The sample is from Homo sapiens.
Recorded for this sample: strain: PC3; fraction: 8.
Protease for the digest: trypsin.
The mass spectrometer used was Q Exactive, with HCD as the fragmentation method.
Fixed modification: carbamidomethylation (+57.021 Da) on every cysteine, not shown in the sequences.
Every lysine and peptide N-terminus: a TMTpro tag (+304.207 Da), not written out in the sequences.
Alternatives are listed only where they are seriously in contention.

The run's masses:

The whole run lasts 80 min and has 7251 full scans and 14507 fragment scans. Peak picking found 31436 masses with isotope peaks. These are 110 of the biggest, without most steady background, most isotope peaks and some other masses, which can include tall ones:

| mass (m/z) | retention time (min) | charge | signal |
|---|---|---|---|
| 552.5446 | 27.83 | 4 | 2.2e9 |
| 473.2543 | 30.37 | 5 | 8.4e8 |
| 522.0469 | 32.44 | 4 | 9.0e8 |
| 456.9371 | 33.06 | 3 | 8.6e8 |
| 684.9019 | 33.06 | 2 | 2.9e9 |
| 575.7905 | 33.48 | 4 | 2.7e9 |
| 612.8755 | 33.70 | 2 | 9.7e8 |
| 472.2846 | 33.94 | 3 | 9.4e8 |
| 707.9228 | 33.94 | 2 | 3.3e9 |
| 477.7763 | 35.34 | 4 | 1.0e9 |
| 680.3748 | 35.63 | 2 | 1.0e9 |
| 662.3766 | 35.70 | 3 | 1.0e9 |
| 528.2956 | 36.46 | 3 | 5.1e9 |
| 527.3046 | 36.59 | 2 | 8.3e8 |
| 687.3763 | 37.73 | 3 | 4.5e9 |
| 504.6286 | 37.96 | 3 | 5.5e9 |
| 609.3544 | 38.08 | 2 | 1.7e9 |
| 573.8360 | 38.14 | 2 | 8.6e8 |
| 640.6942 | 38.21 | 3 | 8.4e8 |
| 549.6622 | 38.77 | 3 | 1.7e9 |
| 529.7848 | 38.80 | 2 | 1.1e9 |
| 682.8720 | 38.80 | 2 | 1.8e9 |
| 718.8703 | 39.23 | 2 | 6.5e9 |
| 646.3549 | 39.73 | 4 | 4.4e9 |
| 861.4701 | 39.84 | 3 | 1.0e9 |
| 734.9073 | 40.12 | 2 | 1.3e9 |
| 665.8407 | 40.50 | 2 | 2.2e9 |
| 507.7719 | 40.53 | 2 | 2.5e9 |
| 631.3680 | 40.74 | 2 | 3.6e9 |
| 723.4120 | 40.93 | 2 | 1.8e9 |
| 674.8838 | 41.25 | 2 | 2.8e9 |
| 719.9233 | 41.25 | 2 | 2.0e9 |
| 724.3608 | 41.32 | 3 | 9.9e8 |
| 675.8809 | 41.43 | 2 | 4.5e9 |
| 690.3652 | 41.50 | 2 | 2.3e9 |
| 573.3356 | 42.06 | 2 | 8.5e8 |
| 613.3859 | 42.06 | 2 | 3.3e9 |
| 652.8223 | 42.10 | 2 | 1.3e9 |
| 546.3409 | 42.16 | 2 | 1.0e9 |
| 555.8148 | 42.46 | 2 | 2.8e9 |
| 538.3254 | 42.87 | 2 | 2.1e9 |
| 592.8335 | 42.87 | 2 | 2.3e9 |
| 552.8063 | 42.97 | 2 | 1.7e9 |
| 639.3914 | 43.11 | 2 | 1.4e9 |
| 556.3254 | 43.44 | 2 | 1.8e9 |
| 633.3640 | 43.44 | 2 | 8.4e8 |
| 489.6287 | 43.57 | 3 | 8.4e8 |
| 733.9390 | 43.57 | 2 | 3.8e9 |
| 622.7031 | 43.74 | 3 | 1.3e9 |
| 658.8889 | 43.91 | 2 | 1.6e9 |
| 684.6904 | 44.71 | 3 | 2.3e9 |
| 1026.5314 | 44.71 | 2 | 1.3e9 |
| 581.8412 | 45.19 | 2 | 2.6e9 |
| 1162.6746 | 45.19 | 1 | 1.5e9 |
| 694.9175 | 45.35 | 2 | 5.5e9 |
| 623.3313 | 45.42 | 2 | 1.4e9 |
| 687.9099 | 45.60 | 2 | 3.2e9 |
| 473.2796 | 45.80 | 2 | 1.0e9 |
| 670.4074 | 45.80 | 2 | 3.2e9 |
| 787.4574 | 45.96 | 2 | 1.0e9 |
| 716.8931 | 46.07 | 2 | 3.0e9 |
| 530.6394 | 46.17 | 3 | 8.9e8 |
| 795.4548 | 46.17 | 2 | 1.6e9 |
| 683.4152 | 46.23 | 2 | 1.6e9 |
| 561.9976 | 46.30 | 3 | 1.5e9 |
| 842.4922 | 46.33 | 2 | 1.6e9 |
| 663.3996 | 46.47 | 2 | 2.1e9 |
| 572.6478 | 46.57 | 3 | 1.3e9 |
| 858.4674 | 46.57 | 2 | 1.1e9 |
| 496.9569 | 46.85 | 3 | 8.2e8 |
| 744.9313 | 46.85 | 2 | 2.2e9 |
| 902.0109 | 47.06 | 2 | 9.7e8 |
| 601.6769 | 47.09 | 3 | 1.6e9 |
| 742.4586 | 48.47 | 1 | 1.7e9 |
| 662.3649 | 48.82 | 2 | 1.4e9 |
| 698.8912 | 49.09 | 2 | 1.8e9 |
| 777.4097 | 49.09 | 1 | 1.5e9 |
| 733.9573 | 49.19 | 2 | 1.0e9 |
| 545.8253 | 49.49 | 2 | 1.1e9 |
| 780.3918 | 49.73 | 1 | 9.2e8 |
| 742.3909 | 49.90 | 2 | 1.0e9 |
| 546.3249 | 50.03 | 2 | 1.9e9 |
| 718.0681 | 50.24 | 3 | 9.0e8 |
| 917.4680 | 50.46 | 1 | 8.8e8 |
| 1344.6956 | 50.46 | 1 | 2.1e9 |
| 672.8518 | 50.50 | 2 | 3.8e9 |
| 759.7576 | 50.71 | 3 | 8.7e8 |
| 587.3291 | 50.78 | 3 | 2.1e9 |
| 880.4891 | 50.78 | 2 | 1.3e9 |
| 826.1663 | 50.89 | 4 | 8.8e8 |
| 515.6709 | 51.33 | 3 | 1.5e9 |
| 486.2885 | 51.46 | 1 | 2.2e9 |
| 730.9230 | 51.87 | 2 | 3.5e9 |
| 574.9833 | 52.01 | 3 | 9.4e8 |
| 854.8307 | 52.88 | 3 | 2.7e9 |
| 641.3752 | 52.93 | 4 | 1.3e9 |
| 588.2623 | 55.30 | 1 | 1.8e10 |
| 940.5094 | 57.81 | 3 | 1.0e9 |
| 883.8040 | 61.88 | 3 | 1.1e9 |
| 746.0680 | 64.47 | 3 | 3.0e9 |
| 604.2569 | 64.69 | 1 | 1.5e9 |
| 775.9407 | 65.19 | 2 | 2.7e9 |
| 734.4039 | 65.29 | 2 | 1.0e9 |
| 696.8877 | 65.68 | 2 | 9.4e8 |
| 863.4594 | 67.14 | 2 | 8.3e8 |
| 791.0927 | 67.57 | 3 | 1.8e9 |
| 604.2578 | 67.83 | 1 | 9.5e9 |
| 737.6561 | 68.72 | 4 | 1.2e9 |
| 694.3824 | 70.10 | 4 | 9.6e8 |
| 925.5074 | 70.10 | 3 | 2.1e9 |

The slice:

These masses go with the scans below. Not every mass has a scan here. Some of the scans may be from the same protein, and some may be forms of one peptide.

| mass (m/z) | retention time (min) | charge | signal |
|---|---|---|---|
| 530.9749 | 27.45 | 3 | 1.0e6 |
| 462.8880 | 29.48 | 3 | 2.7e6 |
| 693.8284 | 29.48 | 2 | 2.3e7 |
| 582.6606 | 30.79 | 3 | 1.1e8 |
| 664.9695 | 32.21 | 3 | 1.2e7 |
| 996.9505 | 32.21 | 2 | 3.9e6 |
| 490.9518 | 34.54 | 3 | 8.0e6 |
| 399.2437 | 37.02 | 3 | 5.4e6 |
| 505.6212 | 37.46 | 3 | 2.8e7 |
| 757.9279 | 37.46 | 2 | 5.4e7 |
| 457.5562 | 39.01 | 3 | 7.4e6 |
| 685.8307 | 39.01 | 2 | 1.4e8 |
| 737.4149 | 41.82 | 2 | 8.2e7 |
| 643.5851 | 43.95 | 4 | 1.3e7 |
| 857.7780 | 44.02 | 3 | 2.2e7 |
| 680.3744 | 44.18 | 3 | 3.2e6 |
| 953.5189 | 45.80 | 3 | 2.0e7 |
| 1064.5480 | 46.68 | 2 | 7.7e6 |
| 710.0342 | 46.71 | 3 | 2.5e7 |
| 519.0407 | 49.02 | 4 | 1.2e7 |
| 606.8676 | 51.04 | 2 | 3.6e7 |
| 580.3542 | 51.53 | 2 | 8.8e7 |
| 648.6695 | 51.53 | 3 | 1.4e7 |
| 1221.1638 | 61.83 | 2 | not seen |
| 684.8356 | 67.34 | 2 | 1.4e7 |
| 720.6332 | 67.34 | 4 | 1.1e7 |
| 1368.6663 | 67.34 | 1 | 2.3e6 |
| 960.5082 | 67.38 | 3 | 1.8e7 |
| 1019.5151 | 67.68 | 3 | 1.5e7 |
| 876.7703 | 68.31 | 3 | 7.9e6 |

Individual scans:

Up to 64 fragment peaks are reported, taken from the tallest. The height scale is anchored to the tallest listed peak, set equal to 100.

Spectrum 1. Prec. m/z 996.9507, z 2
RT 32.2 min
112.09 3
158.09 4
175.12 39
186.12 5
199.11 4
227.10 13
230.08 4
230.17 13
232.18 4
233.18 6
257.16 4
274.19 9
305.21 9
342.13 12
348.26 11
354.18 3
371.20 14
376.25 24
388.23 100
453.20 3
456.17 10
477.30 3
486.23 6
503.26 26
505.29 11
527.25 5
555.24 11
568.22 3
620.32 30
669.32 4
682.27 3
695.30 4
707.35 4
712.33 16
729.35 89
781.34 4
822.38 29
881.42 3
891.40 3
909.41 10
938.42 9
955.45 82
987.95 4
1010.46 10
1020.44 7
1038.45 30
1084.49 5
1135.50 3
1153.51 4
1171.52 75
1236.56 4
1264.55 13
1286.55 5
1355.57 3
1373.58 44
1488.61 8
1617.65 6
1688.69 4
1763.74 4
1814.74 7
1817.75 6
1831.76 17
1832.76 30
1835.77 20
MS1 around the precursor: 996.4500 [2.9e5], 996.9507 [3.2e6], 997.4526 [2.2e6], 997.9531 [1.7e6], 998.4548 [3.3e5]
Assigned peaks:
112.09  immonium R-NH3
158.09  y1-NH3
175.12  y1
199.11  int(EP-CO)
227.10  int(EP)
230.08  int(DN)
257.16  y2-NH3
274.19  y2
305.21  tag ion
342.13  int(PED)
348.26  a1
371.20  y3-NH3
376.25  b1
388.23  y3
453.20  int(EPEP)
456.17  int(PEDN)
477.30  a2
486.23  y4-NH3
503.26  y4
505.29  b2
555.24  int(PEDNV)
568.22  int(PEPED)
620.32  b3
682.27  int(PEPEDN)
707.35  b4
712.33  y6-NH3
729.35  y6
822.38  b5
881.42  a6
891.40  b6-H2O
909.41  b6
938.42  y8-NH3
955.45  y8
987.95  precursor-H2O++
1010.46  a7
1020.44  b7-H2O
1038.45  b7
1084.49  y9
1135.50  b8
1153.51  y10-H2O
1171.52  y10
1236.56  a9
1264.55  b9
1286.55  y11
1355.57  y12-H2O
1373.58  y12
1488.61  y13
1617.65  y14
Sequences that fit:
1. AEDSDSEPEPEDNVR - 99%
From: 5'-3' exoribonuclease 2 (XRN2, Q9H0D6)

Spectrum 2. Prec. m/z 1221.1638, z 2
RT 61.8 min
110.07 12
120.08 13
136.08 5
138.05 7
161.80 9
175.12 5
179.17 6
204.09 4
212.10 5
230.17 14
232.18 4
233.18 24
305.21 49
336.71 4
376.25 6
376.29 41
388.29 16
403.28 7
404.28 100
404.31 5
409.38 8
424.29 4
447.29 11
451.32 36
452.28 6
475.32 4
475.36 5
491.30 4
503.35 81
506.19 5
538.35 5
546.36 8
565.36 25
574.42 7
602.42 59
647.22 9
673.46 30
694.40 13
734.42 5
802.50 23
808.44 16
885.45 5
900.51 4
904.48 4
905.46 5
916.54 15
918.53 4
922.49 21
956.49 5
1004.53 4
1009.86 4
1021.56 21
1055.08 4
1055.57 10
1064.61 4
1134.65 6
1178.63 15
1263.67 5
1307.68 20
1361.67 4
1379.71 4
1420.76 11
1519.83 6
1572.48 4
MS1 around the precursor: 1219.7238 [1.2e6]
Assigned peaks:
120.08  immonium F
305.21  tag ion
376.29  a1
404.28  b1
451.32  y1
475.36  a2
503.35  b2
506.19  int(ENFD)
565.36  y2
574.42  a3
602.42  b3
673.46  b4
694.40  y3
802.50  b5
808.44  y4
904.48  y5-H2O
905.46  y5-NH3
916.54  b6
922.49  y5
1004.53  y6-NH3
1021.56  y6
1134.65  y7
1178.63  b8
1263.67  y8
1307.68  b9
1361.67  y9-NH3
1420.76  b10
1519.83  b11
Sequences that fit:
1. VVVAENFDEIVNNENK - 99%
From: Protein disulfide-isomerase A3 (PDIA3, P30101)

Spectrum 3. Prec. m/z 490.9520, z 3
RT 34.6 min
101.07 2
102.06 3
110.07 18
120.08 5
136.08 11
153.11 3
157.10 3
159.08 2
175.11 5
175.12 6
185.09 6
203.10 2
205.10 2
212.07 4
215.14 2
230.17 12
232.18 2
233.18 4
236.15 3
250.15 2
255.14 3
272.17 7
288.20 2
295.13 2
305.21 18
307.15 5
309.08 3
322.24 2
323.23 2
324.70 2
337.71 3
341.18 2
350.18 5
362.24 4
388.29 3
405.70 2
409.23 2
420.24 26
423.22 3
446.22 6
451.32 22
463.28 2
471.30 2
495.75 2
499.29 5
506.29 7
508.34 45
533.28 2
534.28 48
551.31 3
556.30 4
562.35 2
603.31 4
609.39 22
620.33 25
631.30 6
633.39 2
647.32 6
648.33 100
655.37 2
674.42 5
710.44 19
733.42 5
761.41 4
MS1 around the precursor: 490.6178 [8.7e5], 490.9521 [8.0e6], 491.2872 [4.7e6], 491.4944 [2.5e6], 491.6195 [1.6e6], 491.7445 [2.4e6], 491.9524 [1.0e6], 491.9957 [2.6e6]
Assigned peaks:
159.08  int(TG)
175.11  int(TT-CO)
185.09  int(TT-H2O)
203.10  int(TT)
215.14  int(LT)
305.21  tag ion
420.24  b1
451.32  y1
506.29  a2
508.34  y2
534.28  b2
609.39  y3
620.33  a3
631.30  b3-NH3
648.33  b3
710.44  y4
733.42  a4
761.41  b4
Sequences that fit:
1. DNNLTTGK - 60%
2. DNNITTGK - 40%
From: CTP synthase 1 (CTPS1, P17812) (or a close relative)

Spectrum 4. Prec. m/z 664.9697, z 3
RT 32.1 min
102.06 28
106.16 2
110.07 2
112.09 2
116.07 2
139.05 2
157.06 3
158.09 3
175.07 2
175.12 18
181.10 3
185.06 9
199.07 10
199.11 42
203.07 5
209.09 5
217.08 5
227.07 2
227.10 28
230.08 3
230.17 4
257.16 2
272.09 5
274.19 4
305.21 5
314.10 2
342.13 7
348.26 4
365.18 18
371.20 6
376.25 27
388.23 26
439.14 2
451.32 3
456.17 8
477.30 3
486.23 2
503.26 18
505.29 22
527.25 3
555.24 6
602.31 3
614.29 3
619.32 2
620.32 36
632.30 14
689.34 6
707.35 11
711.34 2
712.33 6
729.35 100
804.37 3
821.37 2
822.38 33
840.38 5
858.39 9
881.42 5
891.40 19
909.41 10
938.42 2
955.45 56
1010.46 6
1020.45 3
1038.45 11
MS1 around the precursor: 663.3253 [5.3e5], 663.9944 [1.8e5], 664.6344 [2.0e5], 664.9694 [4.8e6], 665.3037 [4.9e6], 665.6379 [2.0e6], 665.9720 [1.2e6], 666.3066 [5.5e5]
Same neutral mass as scan 1, in a different charge state and at about the same time. Shared peaks include scan 1's b6, b7, y1, y2, y3, y4, y6 and y8.
Assigned peaks:
102.06  immonium E
112.09  immonium R-NH3
158.09  y1-NH3
175.07  int(DS-CO)
175.12  y1
185.06  int(DS-H2O)
199.07  int(SE-H2O)
199.11  int(EP-CO)
203.07  int(DS)
209.09  int(EP-H2O)
217.08  int(SE)
227.10  int(EP)
230.08  int(DN)
257.16  y2-NH3
274.19  y2
305.21  tag ion
342.13  int(PED)
348.26  a1
365.18  y6++
371.20  y3-NH3
376.25  b1
388.23  y3
456.17  int(PEDN)
477.30  a2
486.23  y4-NH3
503.26  y4
505.29  b2
555.24  int(PEDNV)
602.31  b3-H2O
614.29  y5-H2O
620.32  b3
632.30  y5
689.34  b4-H2O
707.35  b4
711.34  y6-H2O
712.33  y6-NH3
729.35  y6
804.37  b5-H2O
822.38  b5
840.38  y7-H2O
858.39  y7
881.42  a6
891.40  b6-H2O
909.41  b6
938.42  y8-NH3
955.45  y8
1010.46  a7
1020.45  b7-H2O
1038.45  b7
Sequences that fit:
1. AEDSDSEPEPEDNVR - 99%
From: 5'-3' exoribonuclease 2 (XRN2, Q9H0D6)

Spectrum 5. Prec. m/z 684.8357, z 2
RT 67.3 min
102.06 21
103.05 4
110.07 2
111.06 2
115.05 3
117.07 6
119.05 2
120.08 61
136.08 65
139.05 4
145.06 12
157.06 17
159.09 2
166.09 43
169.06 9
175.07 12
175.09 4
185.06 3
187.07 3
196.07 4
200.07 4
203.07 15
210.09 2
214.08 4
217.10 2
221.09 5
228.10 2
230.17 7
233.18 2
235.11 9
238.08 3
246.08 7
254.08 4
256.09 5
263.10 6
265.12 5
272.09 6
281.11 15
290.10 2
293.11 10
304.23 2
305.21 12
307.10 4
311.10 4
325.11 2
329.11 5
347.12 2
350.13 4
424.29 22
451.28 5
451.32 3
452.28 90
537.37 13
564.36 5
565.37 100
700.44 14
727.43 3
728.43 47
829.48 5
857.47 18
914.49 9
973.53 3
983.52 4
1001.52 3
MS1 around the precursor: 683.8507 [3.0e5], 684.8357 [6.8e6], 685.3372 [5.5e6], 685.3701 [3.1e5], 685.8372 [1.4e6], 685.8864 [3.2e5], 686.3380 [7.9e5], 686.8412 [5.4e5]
Assigned peaks:
102.06  immonium E
117.07  int(GS-CO)
120.08  immonium F
136.08  immonium Y
145.06  int(GS)
157.06  int(SS-H2O)
166.09  y1
169.06  int(EG-H2O)
175.07  int(SS)
185.06  int(SD-H2O)
187.07  int(EG)
203.07  int(SD)
263.10  y2-H2O
265.12  int(YE-CO)
272.09  int(SSD-H2O)
281.11  y2
290.10  int(SSD)
293.11  int(YE)
305.21  tag ion
347.12  int(GSSD)
350.13  y3-H2O
424.29  a1
452.28  b1
537.37  a2
565.37  b2
700.44  a3
728.43  b3
829.48  a4
857.47  b4
914.49  b5
973.53  a6
983.52  b6-H2O
1001.52  b6
Sequences that fit:
1. FIYEGSSDF - 99%
From: Peroxisomal multifunctional enzyme type 2 (HSD17B4, P51659)

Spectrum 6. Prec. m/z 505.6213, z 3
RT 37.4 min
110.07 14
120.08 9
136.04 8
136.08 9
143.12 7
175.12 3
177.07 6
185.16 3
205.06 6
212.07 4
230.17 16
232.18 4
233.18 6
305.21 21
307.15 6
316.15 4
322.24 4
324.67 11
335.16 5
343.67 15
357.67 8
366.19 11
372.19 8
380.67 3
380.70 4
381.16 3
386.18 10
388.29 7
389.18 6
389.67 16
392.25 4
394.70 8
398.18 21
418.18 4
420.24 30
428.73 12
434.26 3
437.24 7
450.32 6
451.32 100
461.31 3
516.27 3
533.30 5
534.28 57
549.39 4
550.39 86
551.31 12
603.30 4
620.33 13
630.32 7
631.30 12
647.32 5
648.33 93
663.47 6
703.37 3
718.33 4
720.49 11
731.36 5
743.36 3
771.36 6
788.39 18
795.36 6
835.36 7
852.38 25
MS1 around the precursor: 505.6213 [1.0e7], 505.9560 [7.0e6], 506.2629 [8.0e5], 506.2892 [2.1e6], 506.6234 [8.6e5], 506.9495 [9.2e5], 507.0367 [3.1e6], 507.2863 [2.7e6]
Assigned peaks:
177.07  int(M(ox)G-CO)
205.06  int(M(ox)G)
305.21  tag ion
392.25  a1
420.24  b1
451.32  y1
516.27  b2-H2O
534.28  b2
550.39  y2
620.33  a3
630.32  b3-H2O
631.30  b3-NH3
648.33  b3
663.47  y3
720.49  y4
731.36  b4-CH4SO
788.39  b5-CH4SO
795.36  b4
835.36  b5-NH3
852.38  b5
Sequences that fit:
1. DNNM(ox)GLVK - 99%
From: COP9 signalosome complex subunit 3 (COPS3, Q9UNS2)

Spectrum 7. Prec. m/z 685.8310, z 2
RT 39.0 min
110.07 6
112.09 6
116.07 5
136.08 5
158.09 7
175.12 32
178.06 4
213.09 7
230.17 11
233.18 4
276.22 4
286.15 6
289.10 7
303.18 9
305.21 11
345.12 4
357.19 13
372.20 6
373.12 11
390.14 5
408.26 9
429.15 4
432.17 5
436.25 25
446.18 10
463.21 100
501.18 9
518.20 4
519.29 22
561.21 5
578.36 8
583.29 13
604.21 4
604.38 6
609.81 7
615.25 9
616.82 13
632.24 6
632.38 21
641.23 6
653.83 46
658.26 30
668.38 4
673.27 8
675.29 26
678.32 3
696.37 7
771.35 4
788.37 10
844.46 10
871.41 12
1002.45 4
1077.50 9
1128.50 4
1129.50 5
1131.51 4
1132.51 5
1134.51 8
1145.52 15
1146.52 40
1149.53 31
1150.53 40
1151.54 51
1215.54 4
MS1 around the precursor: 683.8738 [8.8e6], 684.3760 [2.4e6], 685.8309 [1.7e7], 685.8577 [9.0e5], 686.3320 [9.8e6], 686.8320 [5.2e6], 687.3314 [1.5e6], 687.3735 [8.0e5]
Assigned peaks:
112.09  immonium R-NH3
158.09  y1-NH3
175.12  y1
286.15  y2-NH3
303.18  y2
305.21  tag ion
373.12  int(PDC)
408.26  a1
436.25  b1
446.18  y3-NH3
463.21  y3
501.18  int(PDCQ)
519.29  b2-CH4SO
561.21  y4-NH3
583.29  b2
632.38  b3-CH4SO
653.83  precursor-CH4SO++
658.26  y5-NH3
668.38  a3
675.29  y5
696.37  b3
771.35  y6-NH3
788.37  y6
844.46  b5-CH4SO
871.41  y7-CH4SO
Sequences that fit:
1. MM(ox)IPDCQR - 98%
From: Tubulin-specific chaperone A (TBCA, O75347)

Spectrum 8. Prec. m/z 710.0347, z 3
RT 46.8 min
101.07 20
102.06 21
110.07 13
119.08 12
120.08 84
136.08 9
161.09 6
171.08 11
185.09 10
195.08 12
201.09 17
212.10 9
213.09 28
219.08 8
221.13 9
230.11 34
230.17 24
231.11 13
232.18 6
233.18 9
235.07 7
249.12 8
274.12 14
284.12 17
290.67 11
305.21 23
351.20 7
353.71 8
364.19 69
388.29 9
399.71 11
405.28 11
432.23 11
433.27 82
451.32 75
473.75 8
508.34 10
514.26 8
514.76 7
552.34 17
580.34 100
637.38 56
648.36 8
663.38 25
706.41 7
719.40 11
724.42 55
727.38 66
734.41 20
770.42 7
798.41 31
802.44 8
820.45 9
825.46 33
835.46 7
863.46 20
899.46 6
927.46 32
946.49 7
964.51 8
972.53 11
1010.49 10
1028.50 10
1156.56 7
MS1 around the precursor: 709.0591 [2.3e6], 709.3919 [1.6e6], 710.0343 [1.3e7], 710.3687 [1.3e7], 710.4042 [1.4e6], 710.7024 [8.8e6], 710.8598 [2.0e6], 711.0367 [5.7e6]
Assigned peaks:
101.07  immonium Q
102.06  immonium E
120.08  immonium F
201.09  int(AE)
212.10  int(TQ-H2O)
219.08  int(M(ox)A)
221.13  int(FT-CO)
230.11  int(TQ)
231.11  int(FT-H2O)
249.12  int(FT)
305.21  tag ion
405.28  a1
433.27  b1
451.32  y1
552.34  a2
580.34  b2
637.38  y3
663.38  b3-CH4SO
724.42  y4
727.38  b3
734.41  b4-CH4SO
770.42  a4
798.41  b4
825.46  y5
863.46  b5-CH4SO
899.46  a5
927.46  b5
964.51  b6-CH4SO
972.53  y6
1010.49  b6-H2O
1028.50  b6
1156.56  b7
Sequences that fit:
1. QFM(ox)AETQFTSGEK - 99%
From: Caprin-1 (CAPRIN1, Q14444)

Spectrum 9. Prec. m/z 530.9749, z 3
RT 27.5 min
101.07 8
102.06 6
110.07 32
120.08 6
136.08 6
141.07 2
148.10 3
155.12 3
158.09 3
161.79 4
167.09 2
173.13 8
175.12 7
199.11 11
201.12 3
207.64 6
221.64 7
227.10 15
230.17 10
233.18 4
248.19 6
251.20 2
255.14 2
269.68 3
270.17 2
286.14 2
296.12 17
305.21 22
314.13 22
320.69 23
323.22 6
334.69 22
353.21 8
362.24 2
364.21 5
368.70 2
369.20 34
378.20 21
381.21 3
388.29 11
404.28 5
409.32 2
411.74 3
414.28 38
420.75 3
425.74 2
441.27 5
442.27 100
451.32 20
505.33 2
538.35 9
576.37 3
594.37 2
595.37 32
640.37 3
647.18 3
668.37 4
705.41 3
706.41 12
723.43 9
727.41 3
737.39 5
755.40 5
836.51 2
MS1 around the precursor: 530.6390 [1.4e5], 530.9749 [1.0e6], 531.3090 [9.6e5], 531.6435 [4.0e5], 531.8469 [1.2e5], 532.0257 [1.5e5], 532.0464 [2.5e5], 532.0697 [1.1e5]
Assigned peaks:
101.07  immonium Q
102.06  immonium E
110.07  immonium H
173.13  int(SI-CO)
199.11  int(PE-CO)
201.12  int(SI)
221.64  b1++
227.10  int(PE)
269.68  y2++
270.17  b2++
296.12  int(PES-H2O)
305.21  tag ion
314.13  int(PES)
334.69  b3++
353.21  y4-H2O++
369.20  b4-H2O++
378.20  b4++
414.28  a1
425.74  b5-H2O++
442.27  b1
451.32  y1
538.35  y2
595.37  y3
640.37  a3
668.37  b3
706.41  y4-NH3
723.43  y4
727.41  a4
737.39  b4-H2O
755.40  b4
836.51  y5
Sequences that fit:
1. HPESIQGSK - 99%
From: WASH complex subunit 2A (WASHC2A, Q641Q2) (or a close relative)

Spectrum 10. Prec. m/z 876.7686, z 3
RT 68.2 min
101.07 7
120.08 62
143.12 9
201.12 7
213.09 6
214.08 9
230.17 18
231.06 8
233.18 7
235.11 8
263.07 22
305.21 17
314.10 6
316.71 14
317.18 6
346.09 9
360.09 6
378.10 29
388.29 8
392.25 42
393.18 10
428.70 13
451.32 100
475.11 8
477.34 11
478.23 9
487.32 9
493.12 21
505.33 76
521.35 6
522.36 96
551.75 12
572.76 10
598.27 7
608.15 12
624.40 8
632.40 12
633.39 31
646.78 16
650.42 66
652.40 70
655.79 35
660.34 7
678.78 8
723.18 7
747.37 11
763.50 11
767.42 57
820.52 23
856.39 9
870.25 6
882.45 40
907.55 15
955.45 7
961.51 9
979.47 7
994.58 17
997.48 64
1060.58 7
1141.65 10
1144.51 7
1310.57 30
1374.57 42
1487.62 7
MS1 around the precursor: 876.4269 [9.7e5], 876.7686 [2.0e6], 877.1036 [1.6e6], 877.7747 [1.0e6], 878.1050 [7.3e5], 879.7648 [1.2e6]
Assigned peaks:
101.07  immonium Q
120.08  immonium F
231.06  int(DD)
235.11  int(FS)
263.07  int(DM(ox))
305.21  tag ion
346.09  int(DDD)
378.10  int(DDM(ox))
392.25  b1
451.32  y1
477.34  a2
487.32  b2-H2O
493.12  int(DDDM(ox))
505.33  b2
522.36  y2
624.40  a3
632.40  y3-H2O
633.39  y3-NH3
650.42  y3
652.40  b3
763.50  y4
767.42  b4
820.52  y5
882.45  b5
907.55  y6
979.47  b6-H2O
994.58  y7
997.48  b6
1141.65  y8
1144.51  b7
1310.57  b9-CH4SO
1374.57  b9
Sequences that fit:
1. SIFDDDM(ox)DDIFSSGIQAK - 99%
From: WASH complex subunit 2A (WASHC2A, Q641Q2)

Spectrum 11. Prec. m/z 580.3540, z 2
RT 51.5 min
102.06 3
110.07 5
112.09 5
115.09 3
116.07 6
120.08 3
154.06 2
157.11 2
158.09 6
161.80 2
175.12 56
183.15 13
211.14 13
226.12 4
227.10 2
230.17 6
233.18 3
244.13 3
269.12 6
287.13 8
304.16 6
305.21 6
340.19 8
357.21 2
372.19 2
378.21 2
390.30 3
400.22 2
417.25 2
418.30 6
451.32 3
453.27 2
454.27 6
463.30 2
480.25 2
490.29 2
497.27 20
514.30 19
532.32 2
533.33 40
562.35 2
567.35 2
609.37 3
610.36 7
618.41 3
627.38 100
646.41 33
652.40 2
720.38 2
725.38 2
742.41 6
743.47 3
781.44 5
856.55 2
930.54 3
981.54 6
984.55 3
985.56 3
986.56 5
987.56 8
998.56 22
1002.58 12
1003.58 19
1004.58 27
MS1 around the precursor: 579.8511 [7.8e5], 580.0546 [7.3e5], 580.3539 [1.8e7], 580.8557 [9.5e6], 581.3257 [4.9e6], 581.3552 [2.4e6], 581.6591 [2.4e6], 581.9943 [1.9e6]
Assigned peaks:
102.06  immonium E
112.09  immonium R-NH3
157.11  y1-H2O
158.09  y1-NH3
175.12  y1
183.15  int(LP-CO)
211.14  int(LP)
287.13  y2-NH3
304.16  y2
305.21  tag ion
340.19  int(PIE)
390.30  a1
400.22  y3-NH3
417.25  y3
418.30  b1
453.27  int(LPIE)
497.27  y4-NH3
514.30  y4
533.33  b2
609.37  y5-H2O
610.36  y5-NH3
618.41  a3
627.38  y5
646.41  b3
725.38  y6-NH3
742.41  y6
743.47  b4
856.55  b5
Sequences that fit:
1. LDLPIER - 95%
From: CTP synthase 1 (CTPS1, P17812) (or a close relative)

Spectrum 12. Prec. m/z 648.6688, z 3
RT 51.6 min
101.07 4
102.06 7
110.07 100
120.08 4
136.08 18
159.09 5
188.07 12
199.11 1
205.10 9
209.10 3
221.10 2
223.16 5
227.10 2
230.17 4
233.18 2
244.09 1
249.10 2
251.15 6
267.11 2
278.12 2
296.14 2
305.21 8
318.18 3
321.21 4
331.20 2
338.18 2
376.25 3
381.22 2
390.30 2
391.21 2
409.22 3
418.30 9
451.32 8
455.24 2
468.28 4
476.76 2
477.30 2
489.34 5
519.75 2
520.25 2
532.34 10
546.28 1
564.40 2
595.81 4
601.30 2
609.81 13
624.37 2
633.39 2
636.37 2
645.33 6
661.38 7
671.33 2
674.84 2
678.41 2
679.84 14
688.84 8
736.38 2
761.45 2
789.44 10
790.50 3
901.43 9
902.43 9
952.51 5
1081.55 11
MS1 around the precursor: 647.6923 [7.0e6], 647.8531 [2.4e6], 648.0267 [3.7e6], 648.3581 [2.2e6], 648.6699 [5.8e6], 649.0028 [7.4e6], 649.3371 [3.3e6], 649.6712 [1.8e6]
Assigned peaks:
101.07  immonium Q
102.06  immonium E
110.07  immonium H
136.08  immonium Y
159.09  immonium W
205.10  y1
209.10  int(HA)
223.16  int(IH-CO)
244.09  int(NE)
249.10  int(EH-H2O)
251.15  int(IH)
267.11  int(EH)
278.12  int(HAS-H2O)
296.14  int(HAS)
305.21  tag ion
318.18  y2
338.18  int(SIH)
390.30  a1
409.22  int(HASI)
418.30  b1
455.24  y3
532.34  b2
601.30  b7-NH3++
609.81  b7++
633.39  a3
645.33  b8++
661.38  b3
679.84  b9-H2O++
688.84  b9++
736.38  b10-H2O++
761.45  a4
789.44  b4
952.51  b5
1081.55  b6
Sequences that fit:
1. LNEQYEHASIHLW - 99%
From: Caprin-1 (CAPRIN1, Q14444)

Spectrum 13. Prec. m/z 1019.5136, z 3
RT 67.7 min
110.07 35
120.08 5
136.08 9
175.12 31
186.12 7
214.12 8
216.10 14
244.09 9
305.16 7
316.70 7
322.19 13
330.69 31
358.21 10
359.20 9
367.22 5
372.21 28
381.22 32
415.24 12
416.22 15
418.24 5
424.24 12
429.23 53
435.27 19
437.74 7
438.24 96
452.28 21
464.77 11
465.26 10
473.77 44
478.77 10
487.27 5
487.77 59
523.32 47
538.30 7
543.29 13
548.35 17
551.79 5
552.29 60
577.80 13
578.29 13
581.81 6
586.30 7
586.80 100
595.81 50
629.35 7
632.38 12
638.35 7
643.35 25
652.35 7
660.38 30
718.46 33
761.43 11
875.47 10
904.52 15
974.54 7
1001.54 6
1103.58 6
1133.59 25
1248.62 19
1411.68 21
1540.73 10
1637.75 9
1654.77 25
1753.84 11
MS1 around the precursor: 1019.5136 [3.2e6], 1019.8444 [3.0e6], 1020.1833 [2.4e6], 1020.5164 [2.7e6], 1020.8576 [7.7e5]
Assigned peaks:
110.07  immonium H
120.08  immonium F
136.08  immonium Y
175.12  y1
186.12  int(NV-CO)
214.12  int(NV)
216.10  int(TN)
244.09  int(NE)
305.16  y2-NH3
322.19  y2
330.69  b3++
372.21  b4-H2O++
381.22  b4++
418.24  y3-NH3
429.23  b5-H2O++
435.27  y3
438.24  b5++
452.28  b1
478.77  b6-H2O++
487.77  b6++
523.32  b2
543.29  b7-H2O++
548.35  y4
552.29  b7++
586.80  b8-H2O++
595.81  b8++
632.38  a3
643.35  b9-H2O++
652.35  b9++
660.38  b3
718.46  y6
761.43  b4
875.47  b5
904.52  y8
974.54  b6
1001.54  y9-NH3
1103.58  b7
1133.59  y10
1248.62  y11
1411.68  y12
1540.73  y13
1637.75  y14-NH3
1654.77  y14
1753.84  y15
Sequences that fit:
1. FAHTNVESLVNEYDDNGEGIILFR - 99%
From: Protein disulfide-isomerase A3 (PDIA3, P30101)

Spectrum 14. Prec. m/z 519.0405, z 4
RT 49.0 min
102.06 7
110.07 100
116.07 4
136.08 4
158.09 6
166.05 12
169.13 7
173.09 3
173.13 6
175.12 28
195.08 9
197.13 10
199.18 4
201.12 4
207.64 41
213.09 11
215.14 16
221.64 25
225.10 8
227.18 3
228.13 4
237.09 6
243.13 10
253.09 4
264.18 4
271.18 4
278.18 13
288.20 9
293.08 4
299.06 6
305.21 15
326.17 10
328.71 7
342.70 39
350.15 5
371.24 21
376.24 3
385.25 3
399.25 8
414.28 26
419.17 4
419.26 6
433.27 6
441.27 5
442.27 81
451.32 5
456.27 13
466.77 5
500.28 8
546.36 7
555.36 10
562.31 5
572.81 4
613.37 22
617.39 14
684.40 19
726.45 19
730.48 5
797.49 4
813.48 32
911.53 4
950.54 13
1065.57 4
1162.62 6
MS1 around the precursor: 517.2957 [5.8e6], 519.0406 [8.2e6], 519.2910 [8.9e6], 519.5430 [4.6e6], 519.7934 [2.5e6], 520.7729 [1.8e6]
Assigned peaks:
102.06  immonium E
110.07  immonium H
158.09  y1-NH3
169.13  int(T(-h2o)L-CO)
173.13  int(SI-CO)
175.12  y1
197.13  int(T(-h2o)L)
199.18  int(II-CO)
201.12  int(SI)
213.09  int(PD)
215.14  int(LE-CO)
221.64  b1++
225.10  int(HS)
227.18  int(II)
228.13  int(IN)
243.13  int(LE)
253.09  int(DH)
271.18  y2-NH3
278.18  b2++
288.20  y2
305.21  tag ion
326.17  int(IET(-h2o))
342.70  b3++
350.15  int(PDH)
371.24  y3
399.25  b4++
414.28  a1
442.27  b1
456.27  b5++
466.77  y8-H2O++
500.28  y4
555.36  b2
562.31  b7++
572.81  y10-H2O++
613.37  y5
684.40  b3
726.45  y6
797.49  b4
813.48  y7
911.53  b5
950.54  y8
1065.57  y9
1162.62  y10
Sequences that fit:
1. HLEINPDHSIIET(-h2o)LR - 90%
From: Heat shock protein HSP 90-alpha (HSP90AA1, P07900)

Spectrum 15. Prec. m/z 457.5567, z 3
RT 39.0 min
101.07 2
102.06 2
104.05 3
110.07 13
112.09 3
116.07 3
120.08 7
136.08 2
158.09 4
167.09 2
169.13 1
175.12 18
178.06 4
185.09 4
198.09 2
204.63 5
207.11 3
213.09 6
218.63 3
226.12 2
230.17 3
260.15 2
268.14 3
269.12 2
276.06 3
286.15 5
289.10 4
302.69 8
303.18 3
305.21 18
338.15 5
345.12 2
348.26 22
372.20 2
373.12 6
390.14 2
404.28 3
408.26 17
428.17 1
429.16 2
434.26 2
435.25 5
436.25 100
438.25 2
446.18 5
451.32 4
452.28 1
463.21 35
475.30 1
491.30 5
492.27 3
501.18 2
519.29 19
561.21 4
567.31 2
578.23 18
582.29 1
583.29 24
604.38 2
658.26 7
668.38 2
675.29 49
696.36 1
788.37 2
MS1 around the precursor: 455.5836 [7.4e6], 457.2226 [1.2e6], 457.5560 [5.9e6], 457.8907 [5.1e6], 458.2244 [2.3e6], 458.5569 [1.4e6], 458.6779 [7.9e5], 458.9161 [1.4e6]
The same neutral mass as scan 7, in a different charge state and at about the same time. The peaks in common include that scan's b1, b2, y1, y2, y3, y5 and y6.
Assigned peaks:
101.07  immonium Q
104.05  immonium M
112.09  immonium R-NH3
158.09  y1-NH3
175.12  y1
185.09  int(PD-CO)
213.09  int(PD)
276.06  int(DC)
286.15  y2-NH3
289.10  int(CQ)
303.18  y2
305.21  tag ion
338.15  y5++
373.12  int(PDC)
408.26  a1
436.25  b1
446.18  y3-NH3
463.21  y3
501.18  int(PDCQ)
519.29  b2-CH4SO
561.21  y4-NH3
578.23  y4
583.29  b2
658.26  y5-NH3
668.38  a3
675.29  y5
788.37  y6
Sequences that fit:
1. MM(ox)IPDCQR - 99%
From: Tubulin-specific chaperone A (TBCA, O75347)

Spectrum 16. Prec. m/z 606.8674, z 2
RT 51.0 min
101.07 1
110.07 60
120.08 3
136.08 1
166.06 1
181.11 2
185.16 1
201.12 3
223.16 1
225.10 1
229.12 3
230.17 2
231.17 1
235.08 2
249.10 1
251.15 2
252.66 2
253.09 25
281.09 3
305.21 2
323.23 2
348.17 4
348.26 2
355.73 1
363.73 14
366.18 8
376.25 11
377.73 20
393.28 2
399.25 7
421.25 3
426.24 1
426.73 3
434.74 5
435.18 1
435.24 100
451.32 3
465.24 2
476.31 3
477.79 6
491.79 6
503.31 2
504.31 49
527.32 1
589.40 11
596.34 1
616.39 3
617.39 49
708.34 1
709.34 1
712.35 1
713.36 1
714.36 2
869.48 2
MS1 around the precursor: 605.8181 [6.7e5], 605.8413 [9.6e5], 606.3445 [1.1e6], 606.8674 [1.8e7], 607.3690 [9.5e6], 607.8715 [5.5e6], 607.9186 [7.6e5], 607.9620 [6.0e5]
Assigned peaks:
101.07  immonium Q
110.07  immonium H
201.12  int(DL-CO)
223.16  int(IH-CO)
225.10  int(HD-CO)
229.12  int(DL)
231.17  y2
251.15  int(IH)
253.09  int(HD)
305.21  tag ion
348.26  a1
366.18  int(IHD)
376.25  b1
377.73  b4++
426.24  b5-H2O++
426.73  b5-NH3++
435.24  b5++
465.24  int(HDLV)
476.31  a2
491.79  b6++
504.31  b2
589.40  a3
596.34  y5
617.39  b3
869.48  b5
Sequences that fit:
1. AQIHDLVL - 95%
From: Heat shock 70 kDa protein 1A (HSPA1A, P0DMV8)

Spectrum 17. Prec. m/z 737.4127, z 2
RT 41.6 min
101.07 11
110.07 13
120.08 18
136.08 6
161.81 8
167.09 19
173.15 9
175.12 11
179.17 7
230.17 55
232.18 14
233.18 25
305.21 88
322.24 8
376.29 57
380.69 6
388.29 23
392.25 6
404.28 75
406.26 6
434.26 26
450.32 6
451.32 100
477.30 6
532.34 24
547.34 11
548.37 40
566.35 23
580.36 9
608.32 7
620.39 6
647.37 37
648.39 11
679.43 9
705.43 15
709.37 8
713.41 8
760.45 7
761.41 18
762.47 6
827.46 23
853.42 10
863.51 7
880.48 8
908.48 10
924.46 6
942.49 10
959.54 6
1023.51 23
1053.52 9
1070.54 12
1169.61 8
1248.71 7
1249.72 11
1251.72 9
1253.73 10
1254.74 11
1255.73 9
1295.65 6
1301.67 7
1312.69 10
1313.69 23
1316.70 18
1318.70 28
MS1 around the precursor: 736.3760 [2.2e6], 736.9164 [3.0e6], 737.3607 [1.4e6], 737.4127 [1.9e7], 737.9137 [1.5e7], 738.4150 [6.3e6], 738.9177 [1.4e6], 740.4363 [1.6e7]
Assigned peaks:
101.07  immonium Q
120.08  immonium F
305.21  tag ion
376.29  a1
404.28  b1
451.32  y1
532.34  b2
566.35  y2
647.37  b3
713.41  y3
761.41  b4
827.46  y4
880.48  a5
908.48  b5
942.49  y5
1023.51  b6
1053.52  y6-NH3
1070.54  y6
Sequences that fit:
1. VQDNFDK - 99%
From: Switch-associated protein 70 (SWAP70, Q9UH65)

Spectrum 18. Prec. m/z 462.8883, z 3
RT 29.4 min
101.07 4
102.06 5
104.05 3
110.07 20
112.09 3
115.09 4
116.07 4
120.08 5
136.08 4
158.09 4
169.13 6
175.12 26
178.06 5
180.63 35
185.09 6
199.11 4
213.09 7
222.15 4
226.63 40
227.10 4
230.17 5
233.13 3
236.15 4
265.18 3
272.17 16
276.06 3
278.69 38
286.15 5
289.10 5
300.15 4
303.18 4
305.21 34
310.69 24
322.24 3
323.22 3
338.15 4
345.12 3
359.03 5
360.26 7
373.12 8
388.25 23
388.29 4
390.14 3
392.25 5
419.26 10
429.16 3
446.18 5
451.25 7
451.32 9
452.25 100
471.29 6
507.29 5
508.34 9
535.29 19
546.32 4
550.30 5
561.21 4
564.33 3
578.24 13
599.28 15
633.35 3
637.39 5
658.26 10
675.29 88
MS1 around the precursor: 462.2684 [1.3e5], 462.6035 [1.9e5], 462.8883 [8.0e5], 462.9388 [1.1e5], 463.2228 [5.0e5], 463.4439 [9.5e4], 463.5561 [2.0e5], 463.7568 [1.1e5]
Against scan 15, this peptide measures about 15.99 Da heavier. Recurring here: scan 15's y1, y2, y4, y5 and y5++. Moved by the same mass: scan 15's b1 to 452.25, b2 to 599.28.
Assigned peaks:
101.07  immonium Q
104.05  immonium M
112.09  immonium R-NH3
158.09  y1-NH3
175.12  y1
286.15  y2-NH3
303.18  y2
305.21  tag ion
338.15  y5++
373.12  int(PDC)
446.18  y3-NH3
452.25  b1
535.29  b2-CH4SO
561.21  y4-NH3
578.24  y4
599.28  b2
658.26  y5-NH3
675.29  y5
Sequences that fit:
1. M(ox)M(ox)IPDCQR - 99%
From: Tubulin-specific chaperone A (TBCA, O75347)

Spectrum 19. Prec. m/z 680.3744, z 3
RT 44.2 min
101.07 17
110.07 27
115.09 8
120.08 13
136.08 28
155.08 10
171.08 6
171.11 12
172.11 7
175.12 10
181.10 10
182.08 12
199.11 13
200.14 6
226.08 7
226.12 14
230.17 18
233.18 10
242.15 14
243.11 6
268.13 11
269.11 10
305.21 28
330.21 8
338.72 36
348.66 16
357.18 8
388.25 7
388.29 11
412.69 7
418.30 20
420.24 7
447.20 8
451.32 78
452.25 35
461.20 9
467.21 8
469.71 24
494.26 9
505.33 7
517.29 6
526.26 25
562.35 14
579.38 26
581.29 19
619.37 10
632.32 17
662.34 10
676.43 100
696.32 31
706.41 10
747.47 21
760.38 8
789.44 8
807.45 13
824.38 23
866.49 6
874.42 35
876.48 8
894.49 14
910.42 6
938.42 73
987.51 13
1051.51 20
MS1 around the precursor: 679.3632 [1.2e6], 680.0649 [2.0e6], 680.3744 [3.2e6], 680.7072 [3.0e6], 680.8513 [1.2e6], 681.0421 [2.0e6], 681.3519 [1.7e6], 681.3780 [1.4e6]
Assigned peaks:
101.07  immonium Q
226.12  int(PQ)
242.15  int(IQ)
243.11  int(QN)
305.21  tag ion
330.21  y3-NH3++
338.72  y3++
451.32  y1
452.25  b1
517.29  b2-CH4SO
562.35  y2-NH3
579.38  y2
581.29  b2
632.32  b3-CH4SO
676.43  y3
696.32  b3
747.47  y4
760.38  b4-CH4SO
824.38  b4
874.42  b5-CH4SO
910.42  a5
938.42  b5
987.51  b6-CH4SO
1051.51  b6
Sequences that fit:
1. M(ox)EDQNIIQAPQK - 99%
From: WASH complex subunit 2A (WASHC2A, Q641Q2) (or a close relative)

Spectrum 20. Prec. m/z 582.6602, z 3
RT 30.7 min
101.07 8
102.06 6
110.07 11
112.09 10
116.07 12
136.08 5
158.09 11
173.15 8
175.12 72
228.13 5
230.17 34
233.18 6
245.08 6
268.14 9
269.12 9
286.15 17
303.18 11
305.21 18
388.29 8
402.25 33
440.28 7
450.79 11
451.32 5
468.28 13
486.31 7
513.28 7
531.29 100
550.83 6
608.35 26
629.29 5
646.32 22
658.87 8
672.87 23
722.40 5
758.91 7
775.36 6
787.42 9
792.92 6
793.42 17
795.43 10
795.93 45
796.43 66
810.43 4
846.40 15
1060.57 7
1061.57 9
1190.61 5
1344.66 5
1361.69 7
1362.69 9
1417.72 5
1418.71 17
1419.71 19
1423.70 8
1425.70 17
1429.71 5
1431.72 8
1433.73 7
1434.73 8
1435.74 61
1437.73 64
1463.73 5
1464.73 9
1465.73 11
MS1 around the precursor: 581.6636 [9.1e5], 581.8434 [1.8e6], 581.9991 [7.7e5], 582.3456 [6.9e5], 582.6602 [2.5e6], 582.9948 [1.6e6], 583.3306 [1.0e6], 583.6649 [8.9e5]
Assigned peaks:
101.07  immonium Q
102.06  immonium E
112.09  immonium R-NH3
136.08  immonium Y
158.09  y1-NH3
175.12  y1
286.15  y2-NH3
303.18  y2
305.21  tag ion
402.25  y3
440.28  a1
450.79  b2++
468.28  b1
486.31  b3++
513.28  y4-H2O
531.29  y4
550.83  b4++
608.35  b5++
629.29  y5-NH3
646.32  y5
672.87  b6++
722.40  b7++
775.36  y6
846.40  y7
Sequences that fit:
1. YKAEDEVQR - 99%
From: Heat shock 70 kDa protein 1A (HSPA1A, P0DMV8) (or a close relative)

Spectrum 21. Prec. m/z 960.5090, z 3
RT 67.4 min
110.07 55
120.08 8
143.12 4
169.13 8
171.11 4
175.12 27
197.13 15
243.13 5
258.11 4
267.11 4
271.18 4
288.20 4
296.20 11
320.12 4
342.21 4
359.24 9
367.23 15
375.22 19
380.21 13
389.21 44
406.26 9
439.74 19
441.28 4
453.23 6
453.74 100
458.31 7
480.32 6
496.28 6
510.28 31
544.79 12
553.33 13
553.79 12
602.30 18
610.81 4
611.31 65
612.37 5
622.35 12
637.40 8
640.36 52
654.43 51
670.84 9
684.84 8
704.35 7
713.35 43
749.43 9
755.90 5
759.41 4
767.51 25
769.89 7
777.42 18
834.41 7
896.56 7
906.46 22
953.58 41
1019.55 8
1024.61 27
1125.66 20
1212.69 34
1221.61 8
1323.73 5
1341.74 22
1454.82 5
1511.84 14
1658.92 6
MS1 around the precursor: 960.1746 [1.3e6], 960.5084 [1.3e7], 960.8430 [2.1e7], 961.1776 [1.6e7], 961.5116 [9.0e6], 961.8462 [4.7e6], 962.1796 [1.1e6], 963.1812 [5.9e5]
Assigned peaks:
110.07  immonium H
120.08  immonium F
143.12  int(GL-CO)
169.13  int(PV-CO)
171.11  int(GL)
175.12  y1
197.13  int(PV)
243.13  int(EL)
258.11  int(AGE)
267.11  int(HE)
271.18  y2-NH3
288.20  y2
296.20  int(PVV)
320.12  int(DFG)
342.21  y3-NH3
359.24  y3
367.23  int(PVVA)
380.21  b4-H2O++
389.21  b4++
406.26  b1
441.28  y4-NH3
453.74  b5++
458.31  y4
480.32  int(PVVAI)
510.28  b6++
544.79  b7-H2O++
553.33  b2
553.79  b7++
602.30  b8-H2O++
611.31  b8++
612.37  a3
622.35  b3-H2O
637.40  y6-NH3
640.36  b3
654.43  y6
684.84  b9++
704.35  b10-H2O++
713.35  b10++
749.43  a4
759.41  b4-H2O
767.51  y7
769.89  b11++
777.42  b4
834.41  b12++
896.56  y8
906.46  b5
953.58  y9
1019.55  b6
1024.61  y10
1125.66  y11
1212.69  y12
1221.61  b8
1323.73  y13-H2O
1341.74  y13
1454.82  y14
1511.84  y15
1658.92  y16
Sequences that fit:
1. TFSHELSDFGLESTAGEIPVVAIR - 99%
From: Protein disulfide-isomerase A3 (PDIA3, P30101)

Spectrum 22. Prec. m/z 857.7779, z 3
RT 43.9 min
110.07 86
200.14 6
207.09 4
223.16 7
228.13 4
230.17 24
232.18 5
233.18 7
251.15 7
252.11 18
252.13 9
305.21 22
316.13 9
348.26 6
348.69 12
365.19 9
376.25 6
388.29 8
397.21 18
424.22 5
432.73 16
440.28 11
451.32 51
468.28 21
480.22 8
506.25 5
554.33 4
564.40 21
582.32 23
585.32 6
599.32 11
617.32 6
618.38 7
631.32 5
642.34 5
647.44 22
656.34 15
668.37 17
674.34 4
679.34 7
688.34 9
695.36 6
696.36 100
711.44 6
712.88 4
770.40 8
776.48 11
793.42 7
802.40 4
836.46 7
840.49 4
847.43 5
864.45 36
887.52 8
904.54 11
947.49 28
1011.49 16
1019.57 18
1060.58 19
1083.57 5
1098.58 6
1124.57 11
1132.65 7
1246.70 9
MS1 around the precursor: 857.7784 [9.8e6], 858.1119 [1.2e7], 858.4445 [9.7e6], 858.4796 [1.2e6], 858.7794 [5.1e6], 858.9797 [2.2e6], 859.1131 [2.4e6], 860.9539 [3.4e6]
Assigned peaks:
110.07  immonium H
200.14  int(NI-CO)
223.16  int(LH-CO)
228.13  int(NI)
251.15  int(LH)
252.11  int(HN)
305.21  tag ion
316.13  int(PAM(ox))
365.19  int(LHN)
440.28  a1
451.32  y1
468.28  b1
480.22  int(HNID)
554.33  a2
564.40  y2
582.32  b2
631.32  b8++
647.44  y3-CH4SO
668.37  a3
679.34  b3-NH3
688.34  b9++
696.36  b3
711.44  y3
776.48  y4-CH4SO
793.42  b4
802.40  b11++
836.46  a5
840.49  y4
847.43  b5-NH3
864.45  b5
904.54  y5-CH4SO
947.49  b6-CH4SO
1011.49  b6
1019.57  y6-CH4SO
1060.58  b7-CH4SO
1083.57  y6
1124.57  b7
1132.65  y7-CH4SO
1246.70  y8-CH4SO
Sequences that fit:
1. YNNPAM(ox)LHNIDQEM(ox)LK - 99%
From: COP9 signalosome complex subunit 3 (COPS3, Q9UNS2)

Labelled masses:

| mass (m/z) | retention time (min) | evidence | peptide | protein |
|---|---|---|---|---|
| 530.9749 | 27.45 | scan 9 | HPESIQGSK | WASHC2A (or a close relative) |
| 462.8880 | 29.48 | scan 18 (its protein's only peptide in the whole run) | M(ox)M(ox)IPDCQR | TBCA (rests on one peptide) |
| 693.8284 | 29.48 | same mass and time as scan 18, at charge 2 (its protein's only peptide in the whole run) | M(ox)M(ox)IPDCQR | TBCA (rests on one peptide) |
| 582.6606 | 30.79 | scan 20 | YKAEDEVQR | HSPA1A (or a close relative) |
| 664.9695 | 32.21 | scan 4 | AEDSDSEPEPEDNVR | XRN2 |
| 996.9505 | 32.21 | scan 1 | AEDSDSEPEPEDNVR | XRN2 |
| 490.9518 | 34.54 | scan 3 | DNNLTTGK (I or L uncertain) | CTPS1 (or a close relative) |
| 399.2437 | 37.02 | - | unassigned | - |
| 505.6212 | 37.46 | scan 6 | DNNM(ox)GLVK | COPS3 |
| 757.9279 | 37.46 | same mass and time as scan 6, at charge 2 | DNNM(ox)GLVK | COPS3 |
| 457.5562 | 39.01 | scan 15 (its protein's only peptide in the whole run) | MM(ox)IPDCQR | TBCA (rests on one peptide) |
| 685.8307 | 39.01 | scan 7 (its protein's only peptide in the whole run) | MM(ox)IPDCQR | TBCA (rests on one peptide) |
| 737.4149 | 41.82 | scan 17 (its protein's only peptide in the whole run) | VQDNFDK | SWAP70 (rests on one peptide) |
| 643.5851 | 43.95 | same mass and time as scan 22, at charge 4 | YNNPAM(ox)LHNIDQEM(ox)LK | COPS3 |
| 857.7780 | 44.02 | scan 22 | YNNPAM(ox)LHNIDQEM(ox)LK | COPS3 |
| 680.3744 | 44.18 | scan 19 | M(ox)EDQNIIQAPQK | WASHC2A (or a close relative) |
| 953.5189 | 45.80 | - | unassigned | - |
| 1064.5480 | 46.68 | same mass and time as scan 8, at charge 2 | QFM(ox)AETQFTSGEK | CAPRIN1 |
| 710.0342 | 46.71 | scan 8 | QFM(ox)AETQFTSGEK | CAPRIN1 |
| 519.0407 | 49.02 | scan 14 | HLEINPDHSIIET(-h2o)LR | HSP90AA1 |
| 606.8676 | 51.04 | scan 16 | AQIHDLVL | HSPA1A |
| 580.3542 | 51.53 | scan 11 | LDLPIER | CTPS1 (or a close relative) |
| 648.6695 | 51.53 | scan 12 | LNEQYEHASIHLW | CAPRIN1 |
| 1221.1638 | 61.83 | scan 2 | VVVAENFDEIVNNENK | PDIA3 |
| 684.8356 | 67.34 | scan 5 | FIYEGSSDF | HSD17B4 |
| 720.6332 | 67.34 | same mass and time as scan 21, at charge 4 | TFSHELSDFGLESTAGEIPVVAIR | PDIA3 |
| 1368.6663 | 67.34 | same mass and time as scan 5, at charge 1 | FIYEGSSDF | HSD17B4 |
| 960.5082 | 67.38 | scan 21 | TFSHELSDFGLESTAGEIPVVAIR | PDIA3 |
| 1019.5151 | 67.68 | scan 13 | FAHTNVESLVNEYDDNGEGIILFR | PDIA3 |
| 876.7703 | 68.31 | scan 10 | SIFDDDM(ox)DDIFSSGIQAK | WASHC2A |

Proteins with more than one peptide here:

- Scans 2, 13 and 21: 3 peptides of Protein disulfide-isomerase A3 (PDIA3, P30101). These scans cover residues 184-207, 306-329 and 380-395 of its 505 residues.
- Scans 3 and 11: 2 peptides of CTP synthase 1 (CTPS1, P17812). These scans cover residues 85-92 and 270-276 of its 591 residues. Each could also come from a close relative.
- Scans 6 and 22: 2 peptides of COP9 signalosome complex subunit 3 (COPS3, Q9UNS2). These scans cover residues 289-296 and 367-382 of its 423 residues.
- Scans 8 and 12: 2 peptides of Caprin-1 (CAPRIN1, Q14444). These scans cover residues 203-215 and 298-310 of its 709 residues.
- Scans 9, 10 and 19: 3 peptides of WASH complex subunit 2A (WASHC2A, Q641Q2). These scans cover residues 811-822, 918-926 and 1289-1306 of its 1341 residues. 2 of the peptides could also come from a close relative.
- Scans 16 and 20: 2 peptides of Heat shock 70 kDa protein 1A (HSPA1A, P0DMV8). These scans cover residues 329-336 and 525-533 of its 641 residues. 1 of the peptides could also come from a close relative.